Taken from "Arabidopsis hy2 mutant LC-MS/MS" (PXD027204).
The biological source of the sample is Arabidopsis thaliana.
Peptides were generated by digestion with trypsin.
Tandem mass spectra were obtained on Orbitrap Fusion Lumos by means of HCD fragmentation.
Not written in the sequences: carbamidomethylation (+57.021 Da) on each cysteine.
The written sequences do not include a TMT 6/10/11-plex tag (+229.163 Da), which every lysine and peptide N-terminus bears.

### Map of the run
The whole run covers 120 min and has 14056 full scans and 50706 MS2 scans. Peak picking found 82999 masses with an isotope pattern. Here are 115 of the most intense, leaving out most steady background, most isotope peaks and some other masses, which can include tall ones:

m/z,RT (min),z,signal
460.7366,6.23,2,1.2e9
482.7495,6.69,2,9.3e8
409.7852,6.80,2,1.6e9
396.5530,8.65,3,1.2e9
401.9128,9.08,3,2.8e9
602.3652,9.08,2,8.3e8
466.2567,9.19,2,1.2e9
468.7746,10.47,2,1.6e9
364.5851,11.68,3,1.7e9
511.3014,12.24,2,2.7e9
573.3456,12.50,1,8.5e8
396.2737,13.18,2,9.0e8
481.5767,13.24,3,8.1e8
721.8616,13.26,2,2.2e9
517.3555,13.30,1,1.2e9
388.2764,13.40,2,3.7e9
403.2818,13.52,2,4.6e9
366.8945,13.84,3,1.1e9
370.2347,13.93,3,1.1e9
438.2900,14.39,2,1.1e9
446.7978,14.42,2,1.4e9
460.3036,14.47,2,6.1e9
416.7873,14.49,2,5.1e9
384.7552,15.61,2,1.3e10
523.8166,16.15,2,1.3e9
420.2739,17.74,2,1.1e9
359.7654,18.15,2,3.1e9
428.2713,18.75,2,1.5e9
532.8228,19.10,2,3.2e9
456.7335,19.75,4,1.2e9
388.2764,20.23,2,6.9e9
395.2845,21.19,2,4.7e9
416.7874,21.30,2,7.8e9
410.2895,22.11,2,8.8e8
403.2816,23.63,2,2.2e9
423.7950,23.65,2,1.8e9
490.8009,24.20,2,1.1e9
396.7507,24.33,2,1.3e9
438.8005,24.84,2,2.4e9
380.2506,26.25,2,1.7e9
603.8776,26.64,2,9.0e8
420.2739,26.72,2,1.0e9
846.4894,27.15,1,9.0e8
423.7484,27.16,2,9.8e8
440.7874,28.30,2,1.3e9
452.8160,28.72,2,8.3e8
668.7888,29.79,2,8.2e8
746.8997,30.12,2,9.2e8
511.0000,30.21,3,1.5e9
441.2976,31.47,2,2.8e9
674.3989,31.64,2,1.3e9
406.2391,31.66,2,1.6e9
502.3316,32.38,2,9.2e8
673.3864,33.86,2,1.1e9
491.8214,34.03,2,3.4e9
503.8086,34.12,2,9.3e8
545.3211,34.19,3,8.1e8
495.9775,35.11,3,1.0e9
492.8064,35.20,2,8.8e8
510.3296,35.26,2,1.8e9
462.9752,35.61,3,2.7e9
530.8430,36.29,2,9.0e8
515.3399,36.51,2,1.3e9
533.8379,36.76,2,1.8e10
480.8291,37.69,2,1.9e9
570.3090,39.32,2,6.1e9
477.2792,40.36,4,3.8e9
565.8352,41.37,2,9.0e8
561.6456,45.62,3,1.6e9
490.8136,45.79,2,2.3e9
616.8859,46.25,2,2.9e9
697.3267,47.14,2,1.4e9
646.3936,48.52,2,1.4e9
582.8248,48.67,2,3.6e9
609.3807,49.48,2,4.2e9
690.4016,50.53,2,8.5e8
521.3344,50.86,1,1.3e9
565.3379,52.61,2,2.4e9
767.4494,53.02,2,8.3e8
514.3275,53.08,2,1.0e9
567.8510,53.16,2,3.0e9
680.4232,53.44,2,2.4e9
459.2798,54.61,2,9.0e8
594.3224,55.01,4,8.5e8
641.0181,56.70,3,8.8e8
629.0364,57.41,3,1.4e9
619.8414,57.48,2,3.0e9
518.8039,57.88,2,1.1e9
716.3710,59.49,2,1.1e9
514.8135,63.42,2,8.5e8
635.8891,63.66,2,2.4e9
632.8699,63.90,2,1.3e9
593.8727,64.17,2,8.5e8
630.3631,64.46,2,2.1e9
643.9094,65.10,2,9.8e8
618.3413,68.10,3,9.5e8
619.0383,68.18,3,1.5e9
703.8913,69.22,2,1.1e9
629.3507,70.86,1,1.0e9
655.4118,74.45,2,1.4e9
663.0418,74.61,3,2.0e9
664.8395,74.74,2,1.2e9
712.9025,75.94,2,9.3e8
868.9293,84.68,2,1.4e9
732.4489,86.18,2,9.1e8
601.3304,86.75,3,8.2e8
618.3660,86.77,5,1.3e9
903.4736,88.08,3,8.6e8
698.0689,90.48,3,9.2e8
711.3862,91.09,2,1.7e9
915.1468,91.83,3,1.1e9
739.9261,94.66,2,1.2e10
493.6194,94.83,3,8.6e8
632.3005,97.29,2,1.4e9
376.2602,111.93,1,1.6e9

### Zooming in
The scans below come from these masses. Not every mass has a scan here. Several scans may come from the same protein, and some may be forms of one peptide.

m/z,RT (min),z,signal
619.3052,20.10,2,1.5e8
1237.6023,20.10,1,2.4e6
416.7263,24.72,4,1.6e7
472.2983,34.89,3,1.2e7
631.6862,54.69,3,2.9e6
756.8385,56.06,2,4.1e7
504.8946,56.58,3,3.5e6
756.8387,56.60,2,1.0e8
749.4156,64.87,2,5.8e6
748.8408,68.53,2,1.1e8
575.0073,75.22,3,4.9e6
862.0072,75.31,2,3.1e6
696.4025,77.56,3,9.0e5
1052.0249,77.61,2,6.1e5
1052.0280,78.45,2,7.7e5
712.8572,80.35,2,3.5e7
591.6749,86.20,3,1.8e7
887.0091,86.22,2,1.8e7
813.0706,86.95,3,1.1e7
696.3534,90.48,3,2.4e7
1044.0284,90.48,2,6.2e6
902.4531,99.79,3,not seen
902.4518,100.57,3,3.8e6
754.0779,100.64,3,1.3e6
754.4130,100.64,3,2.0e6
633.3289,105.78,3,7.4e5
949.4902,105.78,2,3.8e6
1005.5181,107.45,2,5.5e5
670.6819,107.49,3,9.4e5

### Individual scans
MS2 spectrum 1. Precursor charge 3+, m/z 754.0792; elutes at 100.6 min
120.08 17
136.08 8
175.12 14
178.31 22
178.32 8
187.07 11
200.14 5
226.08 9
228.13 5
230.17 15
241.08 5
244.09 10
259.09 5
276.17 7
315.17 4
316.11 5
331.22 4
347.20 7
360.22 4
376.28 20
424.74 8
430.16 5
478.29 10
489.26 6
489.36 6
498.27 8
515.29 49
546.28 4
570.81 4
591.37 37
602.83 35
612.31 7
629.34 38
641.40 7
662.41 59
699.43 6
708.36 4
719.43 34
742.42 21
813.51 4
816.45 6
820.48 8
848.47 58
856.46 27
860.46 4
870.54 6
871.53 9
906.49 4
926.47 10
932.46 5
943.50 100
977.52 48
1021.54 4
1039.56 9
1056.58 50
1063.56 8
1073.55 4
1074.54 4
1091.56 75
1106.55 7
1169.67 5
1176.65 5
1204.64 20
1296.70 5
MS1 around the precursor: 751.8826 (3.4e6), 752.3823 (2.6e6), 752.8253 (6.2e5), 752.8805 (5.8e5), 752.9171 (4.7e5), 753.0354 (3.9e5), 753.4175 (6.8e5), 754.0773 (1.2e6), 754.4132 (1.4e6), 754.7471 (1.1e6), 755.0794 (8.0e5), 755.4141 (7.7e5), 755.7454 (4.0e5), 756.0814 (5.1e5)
Best match: TFLAGEENLLSNLNPAATR
Match confidence: 0.99
Peak annotations:
ion	m/z
y1	175.12
y2	276.17
y3	347.20
y5	515.29
y6	629.34
y7	742.42
y8	856.46
y9	943.50
y10	1056.58
y11	1169.67
b1	331.22
b2	478.29
b3	591.37
b4	662.41
b5	719.43
b6	848.47
b7	977.52
b8	1091.56
b9	1204.64
y5-NH3	498.27
y6-NH3	612.31
y9-NH3	926.47
y10-NH3	1039.56
b8-H2O	1073.55
b8-NH3	1074.54
a6	820.48
a8	1063.56
a9	1176.65
int(GE)	187.07
int(NL-CO)	200.14
int(EN-H2O)	226.08
int(NL)	228.13
int(EE-H2O)	241.08
int(EN)	244.09
int(EE)	259.09
int(LSN)	315.17
int(GEE)	316.11
int(GEEN)	430.16
F immonium	120.08
whole tag	230.17

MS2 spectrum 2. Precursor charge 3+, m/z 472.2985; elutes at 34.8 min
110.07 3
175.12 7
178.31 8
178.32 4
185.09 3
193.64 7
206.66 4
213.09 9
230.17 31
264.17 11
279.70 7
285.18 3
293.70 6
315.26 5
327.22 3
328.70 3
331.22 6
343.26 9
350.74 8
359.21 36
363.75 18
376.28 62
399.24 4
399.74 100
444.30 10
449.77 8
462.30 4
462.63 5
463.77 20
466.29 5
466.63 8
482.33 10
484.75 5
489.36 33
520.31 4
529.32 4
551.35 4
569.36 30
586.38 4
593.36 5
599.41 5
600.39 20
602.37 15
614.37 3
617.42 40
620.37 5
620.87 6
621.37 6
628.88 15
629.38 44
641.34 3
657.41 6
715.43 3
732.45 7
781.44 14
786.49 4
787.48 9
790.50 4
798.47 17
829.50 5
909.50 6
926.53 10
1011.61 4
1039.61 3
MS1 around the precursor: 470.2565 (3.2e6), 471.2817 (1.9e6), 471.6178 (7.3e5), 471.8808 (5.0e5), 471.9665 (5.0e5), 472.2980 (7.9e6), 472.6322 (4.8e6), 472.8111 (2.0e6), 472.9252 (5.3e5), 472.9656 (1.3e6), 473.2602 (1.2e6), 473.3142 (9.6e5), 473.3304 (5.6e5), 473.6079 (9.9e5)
Best match: RISPDQIK
Match confidence: 0.99
Peak annotations:
ion	m/z
y1	376.28
y2	489.36
y3	617.42
y4	732.45
y5	829.50
b1++	193.64
b3	586.38
b3++	293.70
b5	798.47
b5++	399.74
b6	926.53
b6++	463.77
b7	1039.61
b7++	520.31
y3-H2O	599.41
y3-NH3	600.39
y4-NH3	715.43
y7-H2O	1011.61
b2-NH3	482.33
b3-NH3	569.36
b3-NH3++	285.18
b5-NH3	781.44
b6-NH3	909.50
precursor-H2O+++	466.29
precursor-NH3+++	466.63
int(SP)	185.09
int(PD)	213.09
whole tag	230.17

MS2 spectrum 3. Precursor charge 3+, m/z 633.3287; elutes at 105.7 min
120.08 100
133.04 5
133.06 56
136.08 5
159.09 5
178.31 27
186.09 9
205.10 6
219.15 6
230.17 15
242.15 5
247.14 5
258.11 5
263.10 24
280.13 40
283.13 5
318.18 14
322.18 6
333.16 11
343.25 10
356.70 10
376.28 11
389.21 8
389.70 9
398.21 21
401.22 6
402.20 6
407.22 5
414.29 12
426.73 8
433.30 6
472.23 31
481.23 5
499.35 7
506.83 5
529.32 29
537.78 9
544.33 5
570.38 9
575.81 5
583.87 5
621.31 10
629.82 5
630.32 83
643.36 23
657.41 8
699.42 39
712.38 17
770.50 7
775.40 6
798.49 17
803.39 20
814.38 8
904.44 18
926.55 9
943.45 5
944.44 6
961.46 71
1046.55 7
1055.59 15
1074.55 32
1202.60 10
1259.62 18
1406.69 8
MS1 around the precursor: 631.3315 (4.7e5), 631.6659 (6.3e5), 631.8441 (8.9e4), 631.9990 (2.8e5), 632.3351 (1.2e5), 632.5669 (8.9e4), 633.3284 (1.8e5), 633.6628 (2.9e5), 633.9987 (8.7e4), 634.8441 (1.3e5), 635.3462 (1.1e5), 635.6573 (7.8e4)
Best match: LADNCTGLQGFLVFN
Match confidence: 0.99
Peak annotations:
ion	m/z
y1	133.06
y2	280.13
b1	343.25
b2	414.29
b3	529.32
b4	643.36
b5	803.39
b6	904.44
b7	961.46
b8	1074.55
b9	1202.60
b10	1259.62
b11	1406.69
y2-NH3	263.10
b7-H2O	943.45
b7-NH3	944.44
a5	775.40
a8	1046.55
int(QG)	186.09
int(GF)	205.10
int(VF-CO)	219.15
int(LQ)	242.15
int(VF)	247.14
int(GFL)	318.18
int(QGF)	333.16
F immonium	120.08
C(cam) immonium	133.04
whole tag	230.17

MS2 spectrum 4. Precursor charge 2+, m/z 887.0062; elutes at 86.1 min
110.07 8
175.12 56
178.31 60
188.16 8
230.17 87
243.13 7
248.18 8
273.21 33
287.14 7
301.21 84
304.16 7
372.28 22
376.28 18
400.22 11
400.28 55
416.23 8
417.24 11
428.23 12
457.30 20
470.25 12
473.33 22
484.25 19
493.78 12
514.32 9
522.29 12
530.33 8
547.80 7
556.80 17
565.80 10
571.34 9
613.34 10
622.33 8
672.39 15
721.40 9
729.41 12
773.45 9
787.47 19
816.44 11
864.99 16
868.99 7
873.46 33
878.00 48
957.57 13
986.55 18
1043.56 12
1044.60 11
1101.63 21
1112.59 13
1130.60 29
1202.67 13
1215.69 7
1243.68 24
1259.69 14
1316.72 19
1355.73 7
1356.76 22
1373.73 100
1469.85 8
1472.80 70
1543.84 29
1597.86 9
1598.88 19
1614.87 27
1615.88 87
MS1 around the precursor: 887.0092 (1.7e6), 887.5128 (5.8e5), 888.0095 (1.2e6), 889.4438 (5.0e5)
Best match: AVGGGTGSGLGSLLLER
Match confidence: 0.99
Peak annotations:
ion	m/z
y1	175.12
y2	304.16
y3	417.24
y4	530.33
y7	787.47
y9	957.57
y10	1044.60
y11	1101.63
y12	1202.67
y13	1259.69
y14	1316.72
y15	1373.73
y16	1472.80
b1	301.21
b2	400.28
b3	457.30
b4	514.32
b5	571.34
b6	672.39
b7	729.41
b8	816.44
b9	873.46
b10	986.55
b11	1043.56
b12	1130.60
b13	1243.68
b14	1356.76
b15	1469.85
b16	1598.88
y2-NH3	287.14
y3-NH3	400.22
y15-H2O	1355.73
b12-H2O	1112.59
a1	273.21
a2	372.28
a13	1215.69
precursor-H2O++	878.00
int(LE)	243.13
whole tag	230.17

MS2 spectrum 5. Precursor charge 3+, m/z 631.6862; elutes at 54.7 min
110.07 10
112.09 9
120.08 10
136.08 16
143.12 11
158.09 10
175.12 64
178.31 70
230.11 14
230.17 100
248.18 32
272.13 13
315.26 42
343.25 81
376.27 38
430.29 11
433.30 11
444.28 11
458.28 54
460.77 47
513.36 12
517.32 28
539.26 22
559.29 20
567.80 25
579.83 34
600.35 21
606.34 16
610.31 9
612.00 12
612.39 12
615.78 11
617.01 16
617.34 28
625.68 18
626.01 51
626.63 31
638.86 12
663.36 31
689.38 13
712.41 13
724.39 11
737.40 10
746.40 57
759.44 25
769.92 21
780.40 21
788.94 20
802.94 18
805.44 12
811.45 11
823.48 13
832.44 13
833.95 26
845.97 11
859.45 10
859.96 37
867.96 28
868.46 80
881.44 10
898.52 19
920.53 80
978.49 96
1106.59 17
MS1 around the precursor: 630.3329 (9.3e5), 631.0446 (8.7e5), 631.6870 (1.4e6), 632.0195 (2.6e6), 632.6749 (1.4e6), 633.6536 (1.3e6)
Best match: SLSIERPTYTNLNR
Match confidence: 0.99
Peak annotations:
ion	m/z
y1	175.12
y5	617.34
y6	780.40
y7	881.44
y8	978.49
y9++	567.80
b2	430.29
b3	517.32
b5	759.44
b6++	458.28
b9++	638.86
b10++	689.38
b11++	746.40
b12++	802.94
b13++	859.96
y1-NH3	158.09
y2-NH3	272.13
y9-NH3++	559.29
b4-H2O	612.39
b6-NH3	898.52
b11-H2O++	737.40
precursor-H2O+++	625.68
precursor-NH3+++	626.01
R-NH3 immonium	112.09
Y immonium	136.08
whole tag	230.17

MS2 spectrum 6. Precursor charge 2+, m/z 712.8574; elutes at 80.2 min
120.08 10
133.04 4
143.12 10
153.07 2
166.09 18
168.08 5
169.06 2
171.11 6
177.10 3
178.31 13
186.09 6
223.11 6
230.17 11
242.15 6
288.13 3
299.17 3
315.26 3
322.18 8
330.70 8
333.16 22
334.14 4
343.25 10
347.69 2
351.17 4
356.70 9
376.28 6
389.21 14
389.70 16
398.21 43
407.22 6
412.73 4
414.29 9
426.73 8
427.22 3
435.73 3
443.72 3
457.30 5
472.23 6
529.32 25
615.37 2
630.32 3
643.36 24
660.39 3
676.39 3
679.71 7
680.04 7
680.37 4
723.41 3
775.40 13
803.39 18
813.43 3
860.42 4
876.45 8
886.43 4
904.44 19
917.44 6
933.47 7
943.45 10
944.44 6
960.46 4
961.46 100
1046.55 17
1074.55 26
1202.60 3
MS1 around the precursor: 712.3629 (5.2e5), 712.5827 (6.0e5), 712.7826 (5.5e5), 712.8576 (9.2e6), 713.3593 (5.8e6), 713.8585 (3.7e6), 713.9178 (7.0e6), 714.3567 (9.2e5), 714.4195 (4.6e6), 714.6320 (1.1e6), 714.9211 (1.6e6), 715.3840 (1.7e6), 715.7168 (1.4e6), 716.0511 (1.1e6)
Relative to scan 3, the neutral mass is about 473.26 Da lighter. The peaks in common include that scan's b2, b3, b4, b5, b6, b7, b8 and b9.
Best match: LADNCTGLQGF
Match confidence: 0.99
Peak annotations:
ion	m/z
y1	166.09
y2	223.11
y3	351.17
b1	343.25
b2	414.29
b3	529.32
b4	643.36
b5	803.39
b6	904.44
b7	961.46
b8	1074.55
b9	1202.60
y3-H2O	333.16
y3-NH3	334.14
b6-H2O	886.43
b7-H2O	943.45
b7-NH3	944.44
a1	315.26
a4	615.37
a5	775.40
a6	876.45
a7	933.47
a8	1046.55
int(GL-CO)	143.12
int(GL)	171.11
int(QG)	186.09
int(LQ)	242.15
int(GLQ)	299.17
F immonium	120.08
C(cam) immonium	133.04
whole tag	230.17

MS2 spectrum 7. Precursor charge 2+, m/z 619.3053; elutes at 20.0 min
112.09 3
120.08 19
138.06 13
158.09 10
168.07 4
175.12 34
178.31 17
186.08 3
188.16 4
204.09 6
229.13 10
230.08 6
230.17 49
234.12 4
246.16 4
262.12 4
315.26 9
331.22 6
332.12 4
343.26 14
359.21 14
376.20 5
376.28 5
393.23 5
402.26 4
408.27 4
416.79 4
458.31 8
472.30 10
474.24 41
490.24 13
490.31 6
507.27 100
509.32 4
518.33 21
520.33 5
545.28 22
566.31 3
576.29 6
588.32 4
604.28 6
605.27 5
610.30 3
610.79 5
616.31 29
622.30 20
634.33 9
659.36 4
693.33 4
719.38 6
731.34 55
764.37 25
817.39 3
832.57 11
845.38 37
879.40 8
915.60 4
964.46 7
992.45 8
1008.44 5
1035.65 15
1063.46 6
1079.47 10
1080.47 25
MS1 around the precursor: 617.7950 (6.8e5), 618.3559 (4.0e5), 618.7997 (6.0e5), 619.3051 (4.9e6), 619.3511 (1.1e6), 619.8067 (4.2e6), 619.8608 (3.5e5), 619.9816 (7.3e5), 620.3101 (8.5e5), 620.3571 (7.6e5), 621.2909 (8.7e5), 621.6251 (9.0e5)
Best match: EDAAN(+0.98)NFAR
Match confidence: 0.99
Peak annotations:
ion	m/z
y1	175.12
y2	246.16
y3	393.23
y4	507.27
y5	622.30
y6	693.33
y7	764.37
y8	879.40
b1	359.21
b2	474.24
b3	545.28
b4	616.31
b5	731.34
b6	845.38
b7	992.45
y1-NH3	158.09
y2-NH3	229.13
y3-NH3	376.20
y4-NH3	490.24
y5-NH3	605.27
a1	331.22
a4	588.32
a6	817.39
a7	964.46
precursor-H2O++	610.30
precursor-NH3++	610.79
int(N(+0.98)N)	230.08
int(NF-CO)	234.12
int(NF)	262.12
R-NH3 immonium	112.09
F immonium	120.08
whole tag	230.17

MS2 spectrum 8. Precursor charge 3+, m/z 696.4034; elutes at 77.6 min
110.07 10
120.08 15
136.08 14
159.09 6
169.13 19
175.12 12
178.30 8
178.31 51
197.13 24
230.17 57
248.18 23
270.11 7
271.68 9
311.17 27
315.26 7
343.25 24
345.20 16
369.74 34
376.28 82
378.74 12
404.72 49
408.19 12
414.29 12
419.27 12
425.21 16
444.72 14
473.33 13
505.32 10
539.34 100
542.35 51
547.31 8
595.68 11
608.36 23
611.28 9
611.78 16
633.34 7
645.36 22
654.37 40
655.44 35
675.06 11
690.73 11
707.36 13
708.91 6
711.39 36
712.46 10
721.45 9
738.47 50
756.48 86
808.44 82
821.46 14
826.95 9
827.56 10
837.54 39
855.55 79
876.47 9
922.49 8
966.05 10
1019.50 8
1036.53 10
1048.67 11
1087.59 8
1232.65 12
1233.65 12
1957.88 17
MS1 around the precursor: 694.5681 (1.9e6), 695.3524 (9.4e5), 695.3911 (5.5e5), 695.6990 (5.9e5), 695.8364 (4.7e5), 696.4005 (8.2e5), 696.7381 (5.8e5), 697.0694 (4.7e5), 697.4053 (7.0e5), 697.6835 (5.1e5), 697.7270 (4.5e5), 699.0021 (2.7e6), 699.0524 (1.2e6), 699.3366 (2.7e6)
Best match: LAQITVPVNNPGN(+0.98)YK
Match confidence: 0.99
Peak annotations:
ion	m/z
y1	376.28
y2	539.34
y3	654.37
y4	711.39
y5	808.44
y5++	404.72
y6	922.49
y7	1036.53
y9	1232.65
b1	343.25
b2	414.29
b3	542.35
b4	655.44
b5	756.48
b6	855.55
y7-NH3	1019.50
b5-H2O	738.47
b6-H2O	837.54
a1	315.26
a6	827.56
precursor-NH3+++	690.73
int(VP-CO)	169.13
int(VP)	197.13
int(PGN(+0.98))	270.11
int(PVN)	311.17
int(PVNN)	425.21
Y immonium	136.08
whole tag	230.17
y9 13C	1233.65

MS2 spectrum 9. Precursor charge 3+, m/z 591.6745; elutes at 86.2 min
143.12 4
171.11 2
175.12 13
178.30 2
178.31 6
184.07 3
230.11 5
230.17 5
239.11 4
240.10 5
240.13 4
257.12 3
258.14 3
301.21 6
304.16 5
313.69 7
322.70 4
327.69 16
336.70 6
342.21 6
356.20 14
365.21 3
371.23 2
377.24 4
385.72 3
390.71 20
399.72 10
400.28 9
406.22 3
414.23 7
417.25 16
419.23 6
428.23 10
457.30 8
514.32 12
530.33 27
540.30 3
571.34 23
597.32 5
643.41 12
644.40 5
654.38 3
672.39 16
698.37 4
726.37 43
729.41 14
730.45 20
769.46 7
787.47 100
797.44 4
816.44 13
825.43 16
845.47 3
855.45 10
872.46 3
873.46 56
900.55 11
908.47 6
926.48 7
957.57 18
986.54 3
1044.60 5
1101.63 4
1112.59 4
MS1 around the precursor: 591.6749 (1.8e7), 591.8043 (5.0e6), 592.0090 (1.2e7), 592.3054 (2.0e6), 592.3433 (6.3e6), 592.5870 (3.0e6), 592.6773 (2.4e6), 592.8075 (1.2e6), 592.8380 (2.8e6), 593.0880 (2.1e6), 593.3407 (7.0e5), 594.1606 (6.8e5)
Same neutral mass as scan 4, in a different charge state and at about the same time. Shared peaks include that scan's y1, y2, y3, y4, y7, y9, y10 and y11.
Best match: AVGGGTGSGLGSLLLER
Match confidence: 0.99
Peak annotations:
ion	m/z
y1	175.12
y2	304.16
y3	417.25
y4	530.33
y5	643.41
y6	730.45
y7	787.47
y8	900.55
y9	957.57
y10	1044.60
y11	1101.63
b1	301.21
b2	400.28
b3	457.30
b4	514.32
b5	571.34
b6	672.39
b7	729.41
b8	816.44
b9	873.46
b10	986.54
y5-NH3++	313.69
y7-H2O	769.46
y7-NH3++	385.72
b6-H2O	654.38
b9-H2O	855.45
b12-H2O	1112.59
a9	845.47
int(GL-CO)	143.12
int(GL)	171.11
int(SGL-H2O)	240.13
int(SGL)	258.14
int(LGSL)	371.23
whole tag	230.17

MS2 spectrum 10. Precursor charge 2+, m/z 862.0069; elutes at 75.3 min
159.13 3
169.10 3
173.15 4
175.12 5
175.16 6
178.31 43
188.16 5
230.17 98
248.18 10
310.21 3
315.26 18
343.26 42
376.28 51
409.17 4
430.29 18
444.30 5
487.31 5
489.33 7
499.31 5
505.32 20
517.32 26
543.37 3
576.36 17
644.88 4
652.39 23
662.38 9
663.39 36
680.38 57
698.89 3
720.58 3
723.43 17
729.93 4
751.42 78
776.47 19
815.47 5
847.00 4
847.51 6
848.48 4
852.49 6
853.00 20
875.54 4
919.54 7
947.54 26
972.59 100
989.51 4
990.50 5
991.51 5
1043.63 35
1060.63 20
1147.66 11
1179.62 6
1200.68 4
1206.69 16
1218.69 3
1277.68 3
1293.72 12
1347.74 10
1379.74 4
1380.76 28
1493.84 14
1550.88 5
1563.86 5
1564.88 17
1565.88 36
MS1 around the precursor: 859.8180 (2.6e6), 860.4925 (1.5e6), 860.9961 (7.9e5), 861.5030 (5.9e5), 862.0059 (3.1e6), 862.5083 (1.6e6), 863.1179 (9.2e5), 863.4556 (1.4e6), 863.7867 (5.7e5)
Best match: LSSYAPVISAEK
Match confidence: 0.99
Peak annotations:
ion	m/z
y1	376.28
y2	505.32
y3	576.36
y4	663.39
y5	776.47
y6	875.54
y7	972.59
y8	1043.63
y9	1206.69
y10	1293.72
y11	1380.76
b1	343.26
b2	430.29
b3	517.32
b4	680.38
b5	751.42
b6	848.48
b7	947.54
b8	1060.63
b9	1147.66
b10	1218.69
b11	1347.74
y2-H2O	487.31
b3-H2O	499.31
b4-H2O	662.38
b10-H2O	1200.68
a1	315.26
a3	489.33
a4	652.39
a5	723.43
a7	919.54
precursor-H2O++	853.00
int(AP)	169.10
int(PVI)	310.21
int(SSYA)	409.17
whole tag	230.17

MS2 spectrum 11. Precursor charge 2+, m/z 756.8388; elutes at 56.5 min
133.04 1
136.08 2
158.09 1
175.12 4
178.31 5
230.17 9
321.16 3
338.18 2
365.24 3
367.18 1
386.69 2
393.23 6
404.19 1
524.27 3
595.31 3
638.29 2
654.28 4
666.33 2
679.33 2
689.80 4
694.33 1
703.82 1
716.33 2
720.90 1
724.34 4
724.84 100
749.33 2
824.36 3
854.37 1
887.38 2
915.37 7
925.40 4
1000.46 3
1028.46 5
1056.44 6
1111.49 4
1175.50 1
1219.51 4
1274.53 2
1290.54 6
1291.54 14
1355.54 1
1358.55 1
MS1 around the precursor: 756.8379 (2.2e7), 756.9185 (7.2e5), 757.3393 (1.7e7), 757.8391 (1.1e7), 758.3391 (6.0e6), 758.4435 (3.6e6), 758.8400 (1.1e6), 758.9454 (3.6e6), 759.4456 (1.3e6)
Best match: YMACCLM(+15.99)YR
Match confidence: 0.99
Peak annotations:
ion	m/z
y1	175.12
y2	338.18
b1	393.23
b2	524.27
b3	595.31
b5	915.37
b6	1028.46
b7	1175.50
y1-NH3	158.09
y2-NH3	321.16
y5-CH4SO	694.33
y6-CH4SO	854.37
y7-CH4SO	925.40
y8-CH4SO	1056.44
b7-CH4SO	1111.49
a1	365.24
a5	887.38
a6	1000.46
precursor-CH4SO++	724.84
C(cam) immonium	133.04
Y immonium	136.08
whole tag	230.17

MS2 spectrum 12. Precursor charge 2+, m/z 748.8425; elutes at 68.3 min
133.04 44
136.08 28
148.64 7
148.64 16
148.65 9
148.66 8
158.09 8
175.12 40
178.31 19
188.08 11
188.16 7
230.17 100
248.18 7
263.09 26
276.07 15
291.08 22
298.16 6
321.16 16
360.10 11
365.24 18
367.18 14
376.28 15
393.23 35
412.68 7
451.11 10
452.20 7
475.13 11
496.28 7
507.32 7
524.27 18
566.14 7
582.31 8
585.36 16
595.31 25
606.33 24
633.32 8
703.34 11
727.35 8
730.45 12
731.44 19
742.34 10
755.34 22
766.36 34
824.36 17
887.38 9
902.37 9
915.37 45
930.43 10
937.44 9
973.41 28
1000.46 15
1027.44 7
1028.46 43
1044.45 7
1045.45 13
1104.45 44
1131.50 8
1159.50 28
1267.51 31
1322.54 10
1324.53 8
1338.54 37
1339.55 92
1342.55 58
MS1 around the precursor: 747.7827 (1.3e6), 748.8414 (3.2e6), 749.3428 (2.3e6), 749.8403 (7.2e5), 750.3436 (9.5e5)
Relative to scan 11, this peptide measures about 15.99 Da lighter. Recurring here: that scan's b1, b2, b3, b5, b6 and y1. Shifted by that mass: scan 11's b7 to 1159.50.
Best match: YMACCLMYR
Match confidence: 0.99
Peak annotations:
ion	m/z
y1	175.12
y4	582.31
y5	742.34
y6	902.37
y7	973.41
y8	1104.45
b1	393.23
b2	524.27
b3	595.31
b4	755.34
b5	915.37
b6	1028.46
b7	1159.50
y1-NH3	158.09
y2-NH3	321.16
y3-NH3	452.20
a1	365.24
a2	496.28
a4	727.35
a5	887.38
a6	1000.46
a7	1131.50
C(cam) immonium	133.04
Y immonium	136.08
whole tag	230.17

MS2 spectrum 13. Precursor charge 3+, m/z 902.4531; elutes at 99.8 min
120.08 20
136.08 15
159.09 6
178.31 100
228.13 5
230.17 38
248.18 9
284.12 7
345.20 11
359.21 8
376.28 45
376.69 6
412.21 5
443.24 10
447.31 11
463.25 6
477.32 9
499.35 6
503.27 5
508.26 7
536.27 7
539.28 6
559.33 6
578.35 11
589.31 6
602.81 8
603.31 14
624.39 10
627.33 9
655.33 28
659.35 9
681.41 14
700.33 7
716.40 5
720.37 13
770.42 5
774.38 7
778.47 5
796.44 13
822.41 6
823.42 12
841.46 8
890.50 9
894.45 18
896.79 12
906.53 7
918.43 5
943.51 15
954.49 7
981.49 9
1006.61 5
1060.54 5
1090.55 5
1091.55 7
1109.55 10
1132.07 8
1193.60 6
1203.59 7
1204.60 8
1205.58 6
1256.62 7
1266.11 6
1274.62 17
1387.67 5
Best match: DYFPAASQFQQSYFN(+0.98)GFTK
Match confidence: 0.99
Peak annotations:
ion	m/z
y1	376.28
y2	477.32
y3	624.39
y4	681.41
y5	796.44
y6	943.51
y8	1193.60
b1	345.20
b2	508.26
b3	655.33
b5	823.42
b6	894.45
b7	981.49
b8	1109.55
b9	1256.62
y6-H2O++	463.25
a3	627.33
F immonium	120.08
Y immonium	136.08
whole tag	230.17

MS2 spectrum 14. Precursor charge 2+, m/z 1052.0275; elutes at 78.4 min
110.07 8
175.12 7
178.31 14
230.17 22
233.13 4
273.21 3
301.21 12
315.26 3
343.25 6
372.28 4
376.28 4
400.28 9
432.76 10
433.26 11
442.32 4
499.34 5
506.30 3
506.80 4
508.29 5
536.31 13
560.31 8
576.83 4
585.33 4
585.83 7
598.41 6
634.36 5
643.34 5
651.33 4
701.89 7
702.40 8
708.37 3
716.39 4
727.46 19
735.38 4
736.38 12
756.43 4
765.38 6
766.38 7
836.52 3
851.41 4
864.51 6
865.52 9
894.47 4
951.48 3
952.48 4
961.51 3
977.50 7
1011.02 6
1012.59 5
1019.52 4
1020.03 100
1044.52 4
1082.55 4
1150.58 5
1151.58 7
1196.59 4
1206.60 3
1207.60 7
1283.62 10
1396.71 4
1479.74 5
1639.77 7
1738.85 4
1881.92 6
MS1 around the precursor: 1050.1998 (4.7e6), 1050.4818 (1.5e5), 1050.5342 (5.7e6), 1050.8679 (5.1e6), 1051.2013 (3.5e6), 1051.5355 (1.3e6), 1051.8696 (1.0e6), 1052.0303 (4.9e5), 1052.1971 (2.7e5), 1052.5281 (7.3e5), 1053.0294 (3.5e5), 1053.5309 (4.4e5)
Best match: AVCM(+15.99)ISNSTSVAEVFSR
Match confidence: 0.99
Peak annotations:
ion	m/z
y1	175.12
y4	508.29
y6	708.37
y8	894.47
y10	1082.55
y11	1196.59
y12	1283.62
y13	1396.71
b1	301.21
b2	400.28
b3	560.31
y9-H2O	977.50
y14-CH4SO	1479.74
y15-CH4SO	1639.77
y16-CH4SO	1738.85
b4-CH4SO	643.34
b5-CH4SO	756.43
a1	273.21
a2	372.28
precursor-CH4SO++	1020.03
whole tag	230.17

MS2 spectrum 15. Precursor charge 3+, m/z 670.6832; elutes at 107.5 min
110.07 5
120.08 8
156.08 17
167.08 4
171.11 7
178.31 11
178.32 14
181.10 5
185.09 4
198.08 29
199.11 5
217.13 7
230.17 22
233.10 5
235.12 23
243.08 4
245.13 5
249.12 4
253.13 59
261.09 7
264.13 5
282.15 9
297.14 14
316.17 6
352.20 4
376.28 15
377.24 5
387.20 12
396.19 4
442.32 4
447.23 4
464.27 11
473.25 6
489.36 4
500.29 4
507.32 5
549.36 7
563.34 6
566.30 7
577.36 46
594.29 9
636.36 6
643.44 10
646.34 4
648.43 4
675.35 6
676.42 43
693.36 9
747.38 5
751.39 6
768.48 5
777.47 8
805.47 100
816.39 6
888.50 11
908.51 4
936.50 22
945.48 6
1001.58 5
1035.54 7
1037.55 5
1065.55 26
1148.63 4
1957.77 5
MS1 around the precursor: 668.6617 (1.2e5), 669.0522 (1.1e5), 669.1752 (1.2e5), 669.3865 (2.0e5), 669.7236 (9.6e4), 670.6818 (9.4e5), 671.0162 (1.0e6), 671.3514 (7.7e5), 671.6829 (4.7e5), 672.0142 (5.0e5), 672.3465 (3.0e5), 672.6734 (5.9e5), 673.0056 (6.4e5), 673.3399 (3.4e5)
Best match: FSLVEMEPTTFFVPH
Match confidence: 0.99
Peak annotations:
ion	m/z
y1	156.08
y2	253.13
y3	352.20
y5	646.34
y6	747.38
y8	945.48
y8++	473.25
b1	377.24
b2	464.27
b3	577.36
b4	676.42
b5	805.47
b6	936.50
b7	1065.55
y2-H2O	235.12
a3	549.36
a4	648.43
a5	777.47
a6	908.51
a7	1037.55
int(PT-CO)	171.11
int(PT-H2O)	181.10
int(PT)	199.11
int(EM-CO)	233.10
int(EM-H2O)	243.08
int(TF)	249.12
int(EM)	261.09
int(TFF)	396.19
int(PTTF)	447.23
int(PTTFF)	594.29
int(PTTFFV)	693.36
H immonium	110.07
F immonium	120.08
whole tag	230.17

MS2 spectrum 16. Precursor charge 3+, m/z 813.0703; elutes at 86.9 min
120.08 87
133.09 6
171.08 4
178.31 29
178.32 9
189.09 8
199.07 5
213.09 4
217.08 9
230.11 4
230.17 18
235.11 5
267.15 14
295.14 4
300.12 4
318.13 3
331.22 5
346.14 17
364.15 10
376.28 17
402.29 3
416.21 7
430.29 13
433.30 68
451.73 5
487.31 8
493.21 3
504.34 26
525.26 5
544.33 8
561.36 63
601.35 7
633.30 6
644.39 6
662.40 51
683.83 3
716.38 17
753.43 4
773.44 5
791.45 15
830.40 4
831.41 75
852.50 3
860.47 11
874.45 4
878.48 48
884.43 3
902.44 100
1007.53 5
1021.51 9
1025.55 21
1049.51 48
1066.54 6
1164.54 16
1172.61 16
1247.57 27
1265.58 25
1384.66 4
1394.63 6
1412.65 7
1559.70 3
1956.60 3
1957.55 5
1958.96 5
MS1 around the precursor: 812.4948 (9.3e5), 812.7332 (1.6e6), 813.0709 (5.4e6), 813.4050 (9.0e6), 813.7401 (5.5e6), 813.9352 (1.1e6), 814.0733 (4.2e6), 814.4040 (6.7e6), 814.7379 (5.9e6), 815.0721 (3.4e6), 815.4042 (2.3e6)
Best match: TVGGGDDAFN(+0.98)TFFSETGAGK
Match confidence: 0.99
Peak annotations:
ion	m/z
y1	376.28
y2	433.30
y3	504.34
y4	561.36
y5	662.40
y6	791.45
y7	878.48
y8	1025.55
y9	1172.61
b1	331.22
b2	430.29
b3	487.31
b4	544.33
b5	601.35
b6	716.38
b7	831.41
b8	902.44
b9	1049.51
b10	1164.54
b11	1265.58
b12	1412.65
y5-H2O	644.39
y6-H2O	773.44
y7-H2O	860.47
y8-H2O	1007.53
b8-H2O	884.43
b11-H2O	1247.57
b12-H2O	1394.63
a2	402.29
a8	874.45
a9	1021.51
a12	1384.66
int(N(+0.98)T-CO)	189.09
int(N(+0.98)T-H2O)	199.07
int(N(+0.98)T)	217.08
int(TGA)	230.11
int(FS)	235.11
int(FF-CO)	267.15
int(FF)	295.14
int(SET-H2O)	300.12
int(SET)	318.13
int(FN(+0.98)T-H2O)	346.14
int(FN(+0.98)T)	364.15
F immonium	120.08
whole tag	230.17

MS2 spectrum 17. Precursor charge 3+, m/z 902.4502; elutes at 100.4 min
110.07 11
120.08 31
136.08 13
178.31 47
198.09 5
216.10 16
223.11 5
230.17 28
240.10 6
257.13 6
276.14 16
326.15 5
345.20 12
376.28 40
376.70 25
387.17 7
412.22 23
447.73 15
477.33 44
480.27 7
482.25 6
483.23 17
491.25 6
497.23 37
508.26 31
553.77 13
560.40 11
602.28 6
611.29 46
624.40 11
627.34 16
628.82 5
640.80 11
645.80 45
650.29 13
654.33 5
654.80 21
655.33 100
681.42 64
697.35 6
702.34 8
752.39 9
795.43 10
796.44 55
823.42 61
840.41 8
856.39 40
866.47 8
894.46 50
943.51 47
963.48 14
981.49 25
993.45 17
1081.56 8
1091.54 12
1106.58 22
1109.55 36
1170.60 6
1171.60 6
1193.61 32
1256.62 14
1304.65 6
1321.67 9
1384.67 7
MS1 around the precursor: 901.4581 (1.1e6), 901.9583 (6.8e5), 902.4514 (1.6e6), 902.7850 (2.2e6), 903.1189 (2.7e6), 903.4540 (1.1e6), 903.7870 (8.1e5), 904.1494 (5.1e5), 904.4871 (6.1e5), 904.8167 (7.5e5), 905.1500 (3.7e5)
The same precursor as scan 13. Recurring here: scan 13's b9, y1, y2, y3, y4, y5, y6 and y8.
Best match: DYFPAASQFQQSYFN(+0.98)GFTK
Match confidence: 0.99
Peak annotations:
ion	m/z
y1	376.28
y2	477.33
y3	624.40
y4	681.42
y5	796.44
y6	943.51
y7	1106.58
y8	1193.61
y9	1321.67
b1	345.20
b2	508.26
b3	655.33
b4	752.39
b5	823.42
b6	894.46
b7	981.49
b8	1109.55
b9	1256.62
b10	1384.67
y9-NH3	1304.65
b7-H2O	963.48
b8-H2O	1091.54
a2	480.27
a3	627.34
a5	795.43
a6	866.47
a8	1081.56
int(SQ-H2O)	198.09
int(SQ)	216.10
int(QQ)	257.13
int(QF)	276.14
F immonium	120.08
Y immonium	136.08
whole tag	230.17

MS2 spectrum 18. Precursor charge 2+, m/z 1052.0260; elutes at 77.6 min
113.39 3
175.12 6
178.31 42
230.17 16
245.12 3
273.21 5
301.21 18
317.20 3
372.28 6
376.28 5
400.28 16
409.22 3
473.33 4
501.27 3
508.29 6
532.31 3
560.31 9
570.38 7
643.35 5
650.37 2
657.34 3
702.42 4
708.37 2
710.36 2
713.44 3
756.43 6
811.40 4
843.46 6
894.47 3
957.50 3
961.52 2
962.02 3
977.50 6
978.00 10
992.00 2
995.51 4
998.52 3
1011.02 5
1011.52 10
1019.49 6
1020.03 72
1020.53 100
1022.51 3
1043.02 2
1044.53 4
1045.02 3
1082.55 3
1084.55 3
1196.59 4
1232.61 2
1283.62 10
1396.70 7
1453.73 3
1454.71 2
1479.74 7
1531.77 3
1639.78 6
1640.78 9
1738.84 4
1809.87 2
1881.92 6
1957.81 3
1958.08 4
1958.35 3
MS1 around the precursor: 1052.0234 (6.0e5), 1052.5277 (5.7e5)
The same precursor as scan 14. Shared peaks include that scan's y1, y4, y6, y8, y10, y11, y12 and y13.
Best match: AVCM(+15.99)ISNSTSVAEVFSR
Match confidence: 0.99
Peak annotations:
ion	m/z
y1	175.12
y3	409.22
y4	508.29
y6	708.37
y8	894.47
y9	995.51
y10	1082.55
y11	1196.59
y12	1283.62
y13	1396.70
b1	301.21
b2	400.28
b3	560.31
y2-NH3	245.12
y9-H2O	977.50
y14-CH4SO	1479.74
y15-CH4SO	1639.78
y16-CH4SO	1738.84
b4-CH4SO	643.35
b5-CH4SO	756.43
b6-CH4SO	843.46
b7-CH4SO	957.50
b8-CH4SO	1044.53
b10-CH4SO	1232.61
b13-CH4SO	1531.77
a1	273.21
a2	372.28
a3	532.31
precursor-CH4SO++	1020.03
precursor-H2O++	1043.02
whole tag	230.17
precursor-CH4SO++ 13C	1020.53
y15-CH4SO 13C	1640.78

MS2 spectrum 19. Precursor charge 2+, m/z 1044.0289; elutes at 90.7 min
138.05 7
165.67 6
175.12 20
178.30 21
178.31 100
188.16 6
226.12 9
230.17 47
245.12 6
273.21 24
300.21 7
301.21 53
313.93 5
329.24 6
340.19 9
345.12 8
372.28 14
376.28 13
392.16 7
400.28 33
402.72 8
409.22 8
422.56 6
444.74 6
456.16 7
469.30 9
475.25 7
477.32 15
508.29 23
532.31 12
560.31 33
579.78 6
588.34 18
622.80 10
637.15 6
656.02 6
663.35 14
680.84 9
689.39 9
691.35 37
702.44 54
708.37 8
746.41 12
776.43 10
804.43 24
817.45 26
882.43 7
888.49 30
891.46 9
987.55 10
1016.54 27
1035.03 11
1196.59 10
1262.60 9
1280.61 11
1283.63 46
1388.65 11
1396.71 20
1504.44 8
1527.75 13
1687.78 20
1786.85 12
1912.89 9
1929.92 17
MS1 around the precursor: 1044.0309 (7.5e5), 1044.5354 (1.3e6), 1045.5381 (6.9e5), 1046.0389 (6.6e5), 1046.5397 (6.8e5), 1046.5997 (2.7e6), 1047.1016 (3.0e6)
Compared with scan 18, this peptide measures about 15.99 Da lighter. The peaks in common include scan 18's b3, y1, y3, y4, y6, y11, y12 and y13.
Best match: AVCMISNSTSVAEVFSR
Match confidence: 0.99
Peak annotations:
ion	m/z
y1	175.12
y3	409.22
y4	508.29
y6	708.37
y11	1196.59
y12	1283.63
y13	1396.71
y14	1527.75
y15	1687.78
y16	1786.85
b1	301.21
b2	400.28
b3	560.31
b4	691.35
b5	804.43
b6	891.46
b10	1280.61
y2-NH3	245.12
b10-H2O	1262.60
a1	273.21
a2	372.28
a3	532.31
a4	663.35
a5	776.43
precursor-H2O++	1035.03
whole tag	230.17

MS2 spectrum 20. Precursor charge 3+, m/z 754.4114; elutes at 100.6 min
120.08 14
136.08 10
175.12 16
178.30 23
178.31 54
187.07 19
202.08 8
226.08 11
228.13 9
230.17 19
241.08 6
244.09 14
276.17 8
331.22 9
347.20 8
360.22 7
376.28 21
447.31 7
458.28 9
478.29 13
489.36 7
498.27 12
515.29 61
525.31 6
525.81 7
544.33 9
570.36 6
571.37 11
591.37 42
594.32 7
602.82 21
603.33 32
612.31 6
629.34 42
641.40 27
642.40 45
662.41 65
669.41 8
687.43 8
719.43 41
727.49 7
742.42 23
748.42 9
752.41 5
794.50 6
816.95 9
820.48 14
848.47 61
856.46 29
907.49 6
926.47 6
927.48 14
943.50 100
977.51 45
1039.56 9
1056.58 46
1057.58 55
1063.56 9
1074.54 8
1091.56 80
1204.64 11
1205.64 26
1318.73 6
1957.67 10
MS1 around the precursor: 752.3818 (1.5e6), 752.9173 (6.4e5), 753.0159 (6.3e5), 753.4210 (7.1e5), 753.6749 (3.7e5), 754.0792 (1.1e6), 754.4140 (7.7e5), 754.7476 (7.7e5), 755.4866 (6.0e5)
Best match: TFLAGEENLLSNLNPAATR selected as M+1
Match confidence: 0.99
Peak annotations:
ion	m/z
y1	175.12
y2	276.17
y3	347.20
y5	515.29
y6	629.34
y7	742.42
y8	856.46
y9	943.50
y10	1056.58
b1	331.22
b2	478.29
b3	591.37
b4	662.41
b5	719.43
b6	848.47
b7	977.51
b8	1091.56
b9	1204.64
y5-NH3	498.27
y6-NH3	612.31
y9-NH3	926.47
y10-NH3	1039.56
b8-NH3	1074.54
a6	820.48
a8	1063.56
int(GE)	187.07
int(SN)	202.08
int(EN-H2O)	226.08
int(NL)	228.13
int(EN)	244.09
F immonium	120.08
whole tag	230.17
y9-NH3 13C	927.48
y10 13C	1057.58
b9 13C	1205.64

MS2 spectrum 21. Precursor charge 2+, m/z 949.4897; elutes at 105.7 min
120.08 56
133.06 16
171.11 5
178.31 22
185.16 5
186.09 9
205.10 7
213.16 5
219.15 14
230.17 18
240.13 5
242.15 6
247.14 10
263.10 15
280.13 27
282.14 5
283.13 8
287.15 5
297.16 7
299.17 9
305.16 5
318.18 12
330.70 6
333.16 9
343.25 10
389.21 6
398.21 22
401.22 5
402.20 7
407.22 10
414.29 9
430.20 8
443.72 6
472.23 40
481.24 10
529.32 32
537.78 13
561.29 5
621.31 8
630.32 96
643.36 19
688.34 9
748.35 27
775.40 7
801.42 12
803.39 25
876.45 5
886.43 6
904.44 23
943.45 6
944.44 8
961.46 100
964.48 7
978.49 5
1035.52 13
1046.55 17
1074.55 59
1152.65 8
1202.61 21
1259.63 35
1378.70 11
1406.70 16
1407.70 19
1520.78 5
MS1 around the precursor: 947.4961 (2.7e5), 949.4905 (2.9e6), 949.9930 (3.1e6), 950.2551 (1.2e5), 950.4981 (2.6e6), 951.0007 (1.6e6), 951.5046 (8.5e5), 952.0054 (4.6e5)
Same neutral mass as scan 3, at another charge and at about the same time. The peaks in common include that scan's b6, b7, b8, b9, b10, b11, y1 and y2.
Best match: LADNCTGLQGFLVFN
Match confidence: 0.99
Peak annotations:
ion	m/z
y1	133.06
y2	280.13
b1	343.25
b2	414.29
b3	529.32
b4	643.36
b5	803.39
b6	904.44
b7	961.46
b8	1074.55
b9	1202.61
b10	1259.63
b11	1406.70
y2-NH3	263.10
b6-H2O	886.43
b7-H2O	943.45
b7-NH3	944.44
a5	775.40
a6	876.45
a8	1046.55
a11	1378.70
int(GL)	171.11
int(LV-CO)	185.16
int(QG)	186.09
int(GF)	205.10
int(LV)	213.16
int(VF-CO)	219.15
int(LQ)	242.15
int(VF)	247.14
int(GLQ)	299.17
int(GFL)	318.18
int(QGF)	333.16
F immonium	120.08
whole tag	230.17
b11 13C	1407.70

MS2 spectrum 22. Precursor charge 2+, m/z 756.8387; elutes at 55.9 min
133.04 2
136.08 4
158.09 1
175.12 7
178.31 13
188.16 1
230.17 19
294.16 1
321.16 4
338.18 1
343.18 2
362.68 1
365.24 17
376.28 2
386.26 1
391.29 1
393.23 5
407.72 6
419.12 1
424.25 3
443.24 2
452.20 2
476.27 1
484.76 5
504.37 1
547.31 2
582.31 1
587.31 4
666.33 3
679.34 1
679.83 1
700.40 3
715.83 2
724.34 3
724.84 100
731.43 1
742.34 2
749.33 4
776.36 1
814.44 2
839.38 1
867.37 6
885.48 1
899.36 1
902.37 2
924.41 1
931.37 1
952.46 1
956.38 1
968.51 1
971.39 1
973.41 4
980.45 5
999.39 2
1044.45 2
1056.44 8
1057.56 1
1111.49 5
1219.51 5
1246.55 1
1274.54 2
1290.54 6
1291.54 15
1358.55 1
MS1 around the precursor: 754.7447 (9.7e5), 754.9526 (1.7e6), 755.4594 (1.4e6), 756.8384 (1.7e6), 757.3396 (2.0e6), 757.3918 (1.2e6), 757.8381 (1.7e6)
The same precursor as scan 11. A modification may sit on another residue here, which would move the fragments between the two sites. Shared peaks include that scan's b1, y1 and y2.
Best match: YM(+15.99)ACCLMYR
Match confidence: 0.99
Peak annotations:
ion	m/z
y1	175.12
y2	338.18
y4	582.31
y5	742.34
y6	902.37
y7	973.41
b1	393.23
b5	931.37
b6	1044.45
y1-NH3	158.09
y2-NH3	321.16
y3-NH3	452.20
y7-NH3	956.38
y8-CH4SO	1056.44
b2-CH4SO	476.27
b3-CH4SO	547.31
b5-CH4SO	867.37
b6-CH4SO	980.45
b7-CH4SO	1111.49
a1	365.24
precursor-CH4SO++	724.84
C(cam) immonium	133.04
Y immonium	136.08
whole tag	230.17

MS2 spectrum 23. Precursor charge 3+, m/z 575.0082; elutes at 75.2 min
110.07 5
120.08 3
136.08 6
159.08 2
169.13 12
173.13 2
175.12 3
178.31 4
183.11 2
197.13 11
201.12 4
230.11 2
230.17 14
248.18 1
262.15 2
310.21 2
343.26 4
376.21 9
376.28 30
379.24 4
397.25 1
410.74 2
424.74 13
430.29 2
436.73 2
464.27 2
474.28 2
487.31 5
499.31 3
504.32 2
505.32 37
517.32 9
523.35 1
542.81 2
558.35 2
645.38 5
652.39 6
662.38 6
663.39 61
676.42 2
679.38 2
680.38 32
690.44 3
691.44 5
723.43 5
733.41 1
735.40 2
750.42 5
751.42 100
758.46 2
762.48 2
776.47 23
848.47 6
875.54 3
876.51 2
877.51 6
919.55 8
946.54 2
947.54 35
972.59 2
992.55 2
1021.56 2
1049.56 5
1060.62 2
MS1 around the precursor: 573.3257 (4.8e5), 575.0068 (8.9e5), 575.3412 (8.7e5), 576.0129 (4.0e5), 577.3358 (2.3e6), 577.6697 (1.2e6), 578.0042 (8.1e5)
Same neutral mass as scan 10, at another charge and at about the same time. Shared peaks include scan 10's b7, b8, y1, y2, y4, y5, y6 and y7.
Best match: LSSYAPVISAEK
Match confidence: 0.99
Peak annotations:
ion	m/z
y1	376.28
y2	505.32
y4	663.39
y5	776.47
y6	875.54
y7	972.59
b1	343.26
b2	430.29
b3	517.32
b4	680.38
b5	751.42
b6	848.47
b7	947.54
b8	1060.62
y2-H2O	487.31
y3-H2O	558.35
y4-H2O	645.38
y5-H2O	758.46
b3-H2O	499.31
b4-H2O	662.38
b5-H2O	733.41
a4	652.39
a5	723.43
a7	919.55
int(SA)	159.08
int(PV-CO)	169.13
int(IS-CO)	173.13
int(IS-H2O)	183.11
int(PV)	197.13
int(IS)	201.12
int(PVI)	310.21
int(PVIS)	397.25
Y immonium	136.08
whole tag	230.17

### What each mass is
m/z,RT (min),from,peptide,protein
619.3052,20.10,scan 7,EDAAN(+0.98)NFAR,TUBA2 (or a close relative)
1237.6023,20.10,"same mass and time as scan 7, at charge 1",EDAAN(+0.98)NFAR,TUBA2 (or a close relative)
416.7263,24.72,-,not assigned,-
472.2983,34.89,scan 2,RISPDQIK,PAP85
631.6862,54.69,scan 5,SLSIERPTYTNLNR,TUBA2
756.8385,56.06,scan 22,YM(+15.99)ACCLMYR,TUBA2 (or a close relative)
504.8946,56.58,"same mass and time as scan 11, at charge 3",YMACCLM(+15.99)YR,TUBA2 (or a close relative)
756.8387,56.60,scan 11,YMACCLM(+15.99)YR,TUBA2 (or a close relative)
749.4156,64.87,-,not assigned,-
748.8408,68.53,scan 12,YMACCLMYR,TUBA2 (or a close relative)
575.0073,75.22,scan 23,LSSYAPVISAEK,TUBA2 (or a close relative)
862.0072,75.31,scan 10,LSSYAPVISAEK,TUBA2 (or a close relative)
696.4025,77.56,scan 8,LAQITVPVNNPGN(+0.98)YK,PAP85
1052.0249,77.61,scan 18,AVCM(+15.99)ISNSTSVAEVFSR,TUBA2 (or a close relative)
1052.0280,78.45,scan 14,AVCM(+15.99)ISNSTSVAEVFSR,TUBA2 (or a close relative)
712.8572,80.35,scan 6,LADNCTGLQGF,TUBA2 (or a close relative)
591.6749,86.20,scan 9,AVGGGTGSGLGSLLLER,TUBA2 (or a close relative)
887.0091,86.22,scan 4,AVGGGTGSGLGSLLLER,TUBA2 (or a close relative)
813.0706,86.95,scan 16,TVGGGDDAFN(+0.98)TFFSETGAGK,TUBA2 (or a close relative)
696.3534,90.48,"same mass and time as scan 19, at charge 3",AVCMISNSTSVAEVFSR,TUBA2 (or a close relative)
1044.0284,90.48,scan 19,AVCMISNSTSVAEVFSR,TUBA2 (or a close relative)
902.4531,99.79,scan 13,DYFPAASQFQQSYFN(+0.98)GFTK,PAP85
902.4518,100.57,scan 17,DYFPAASQFQQSYFN(+0.98)GFTK,PAP85
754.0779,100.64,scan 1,TFLAGEENLLSNLNPAATR,PAP85
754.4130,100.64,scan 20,TFLAGEENLLSNLNPAATR selected as M+1,PAP85
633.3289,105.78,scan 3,LADNCTGLQGFLVFN,TUBA2 (or a close relative)
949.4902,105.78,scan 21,LADNCTGLQGFLVFN,TUBA2 (or a close relative)
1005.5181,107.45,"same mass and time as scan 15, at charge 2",FSLVEMEPTTFFVPH,PAP85
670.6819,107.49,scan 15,FSLVEMEPTTFFVPH,PAP85

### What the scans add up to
- Scans 1, 2, 8, 13, 15, 17 and 20: 5 peptides of Vicilin-like seed storage protein At3g22640 (PAP85, Q9LUJ7). These scans cover residues 104-118, 175-208, 239-246 and 419-437 of its 486 residues.
- Scans 3, 4, 5, 6, 7, 9, 10, 11, 12, 14, 16, 18, 19, 21, 22 and 23: 9 peptides of Tubulin alpha-2 chain (TUBA2, B9DGT7). These scans cover residues 41-60, 97-105, 125-156, 216-229, 269-280, 312-320 and 374-390 of its 450 residues. 8 of the peptides could also come from a close relative.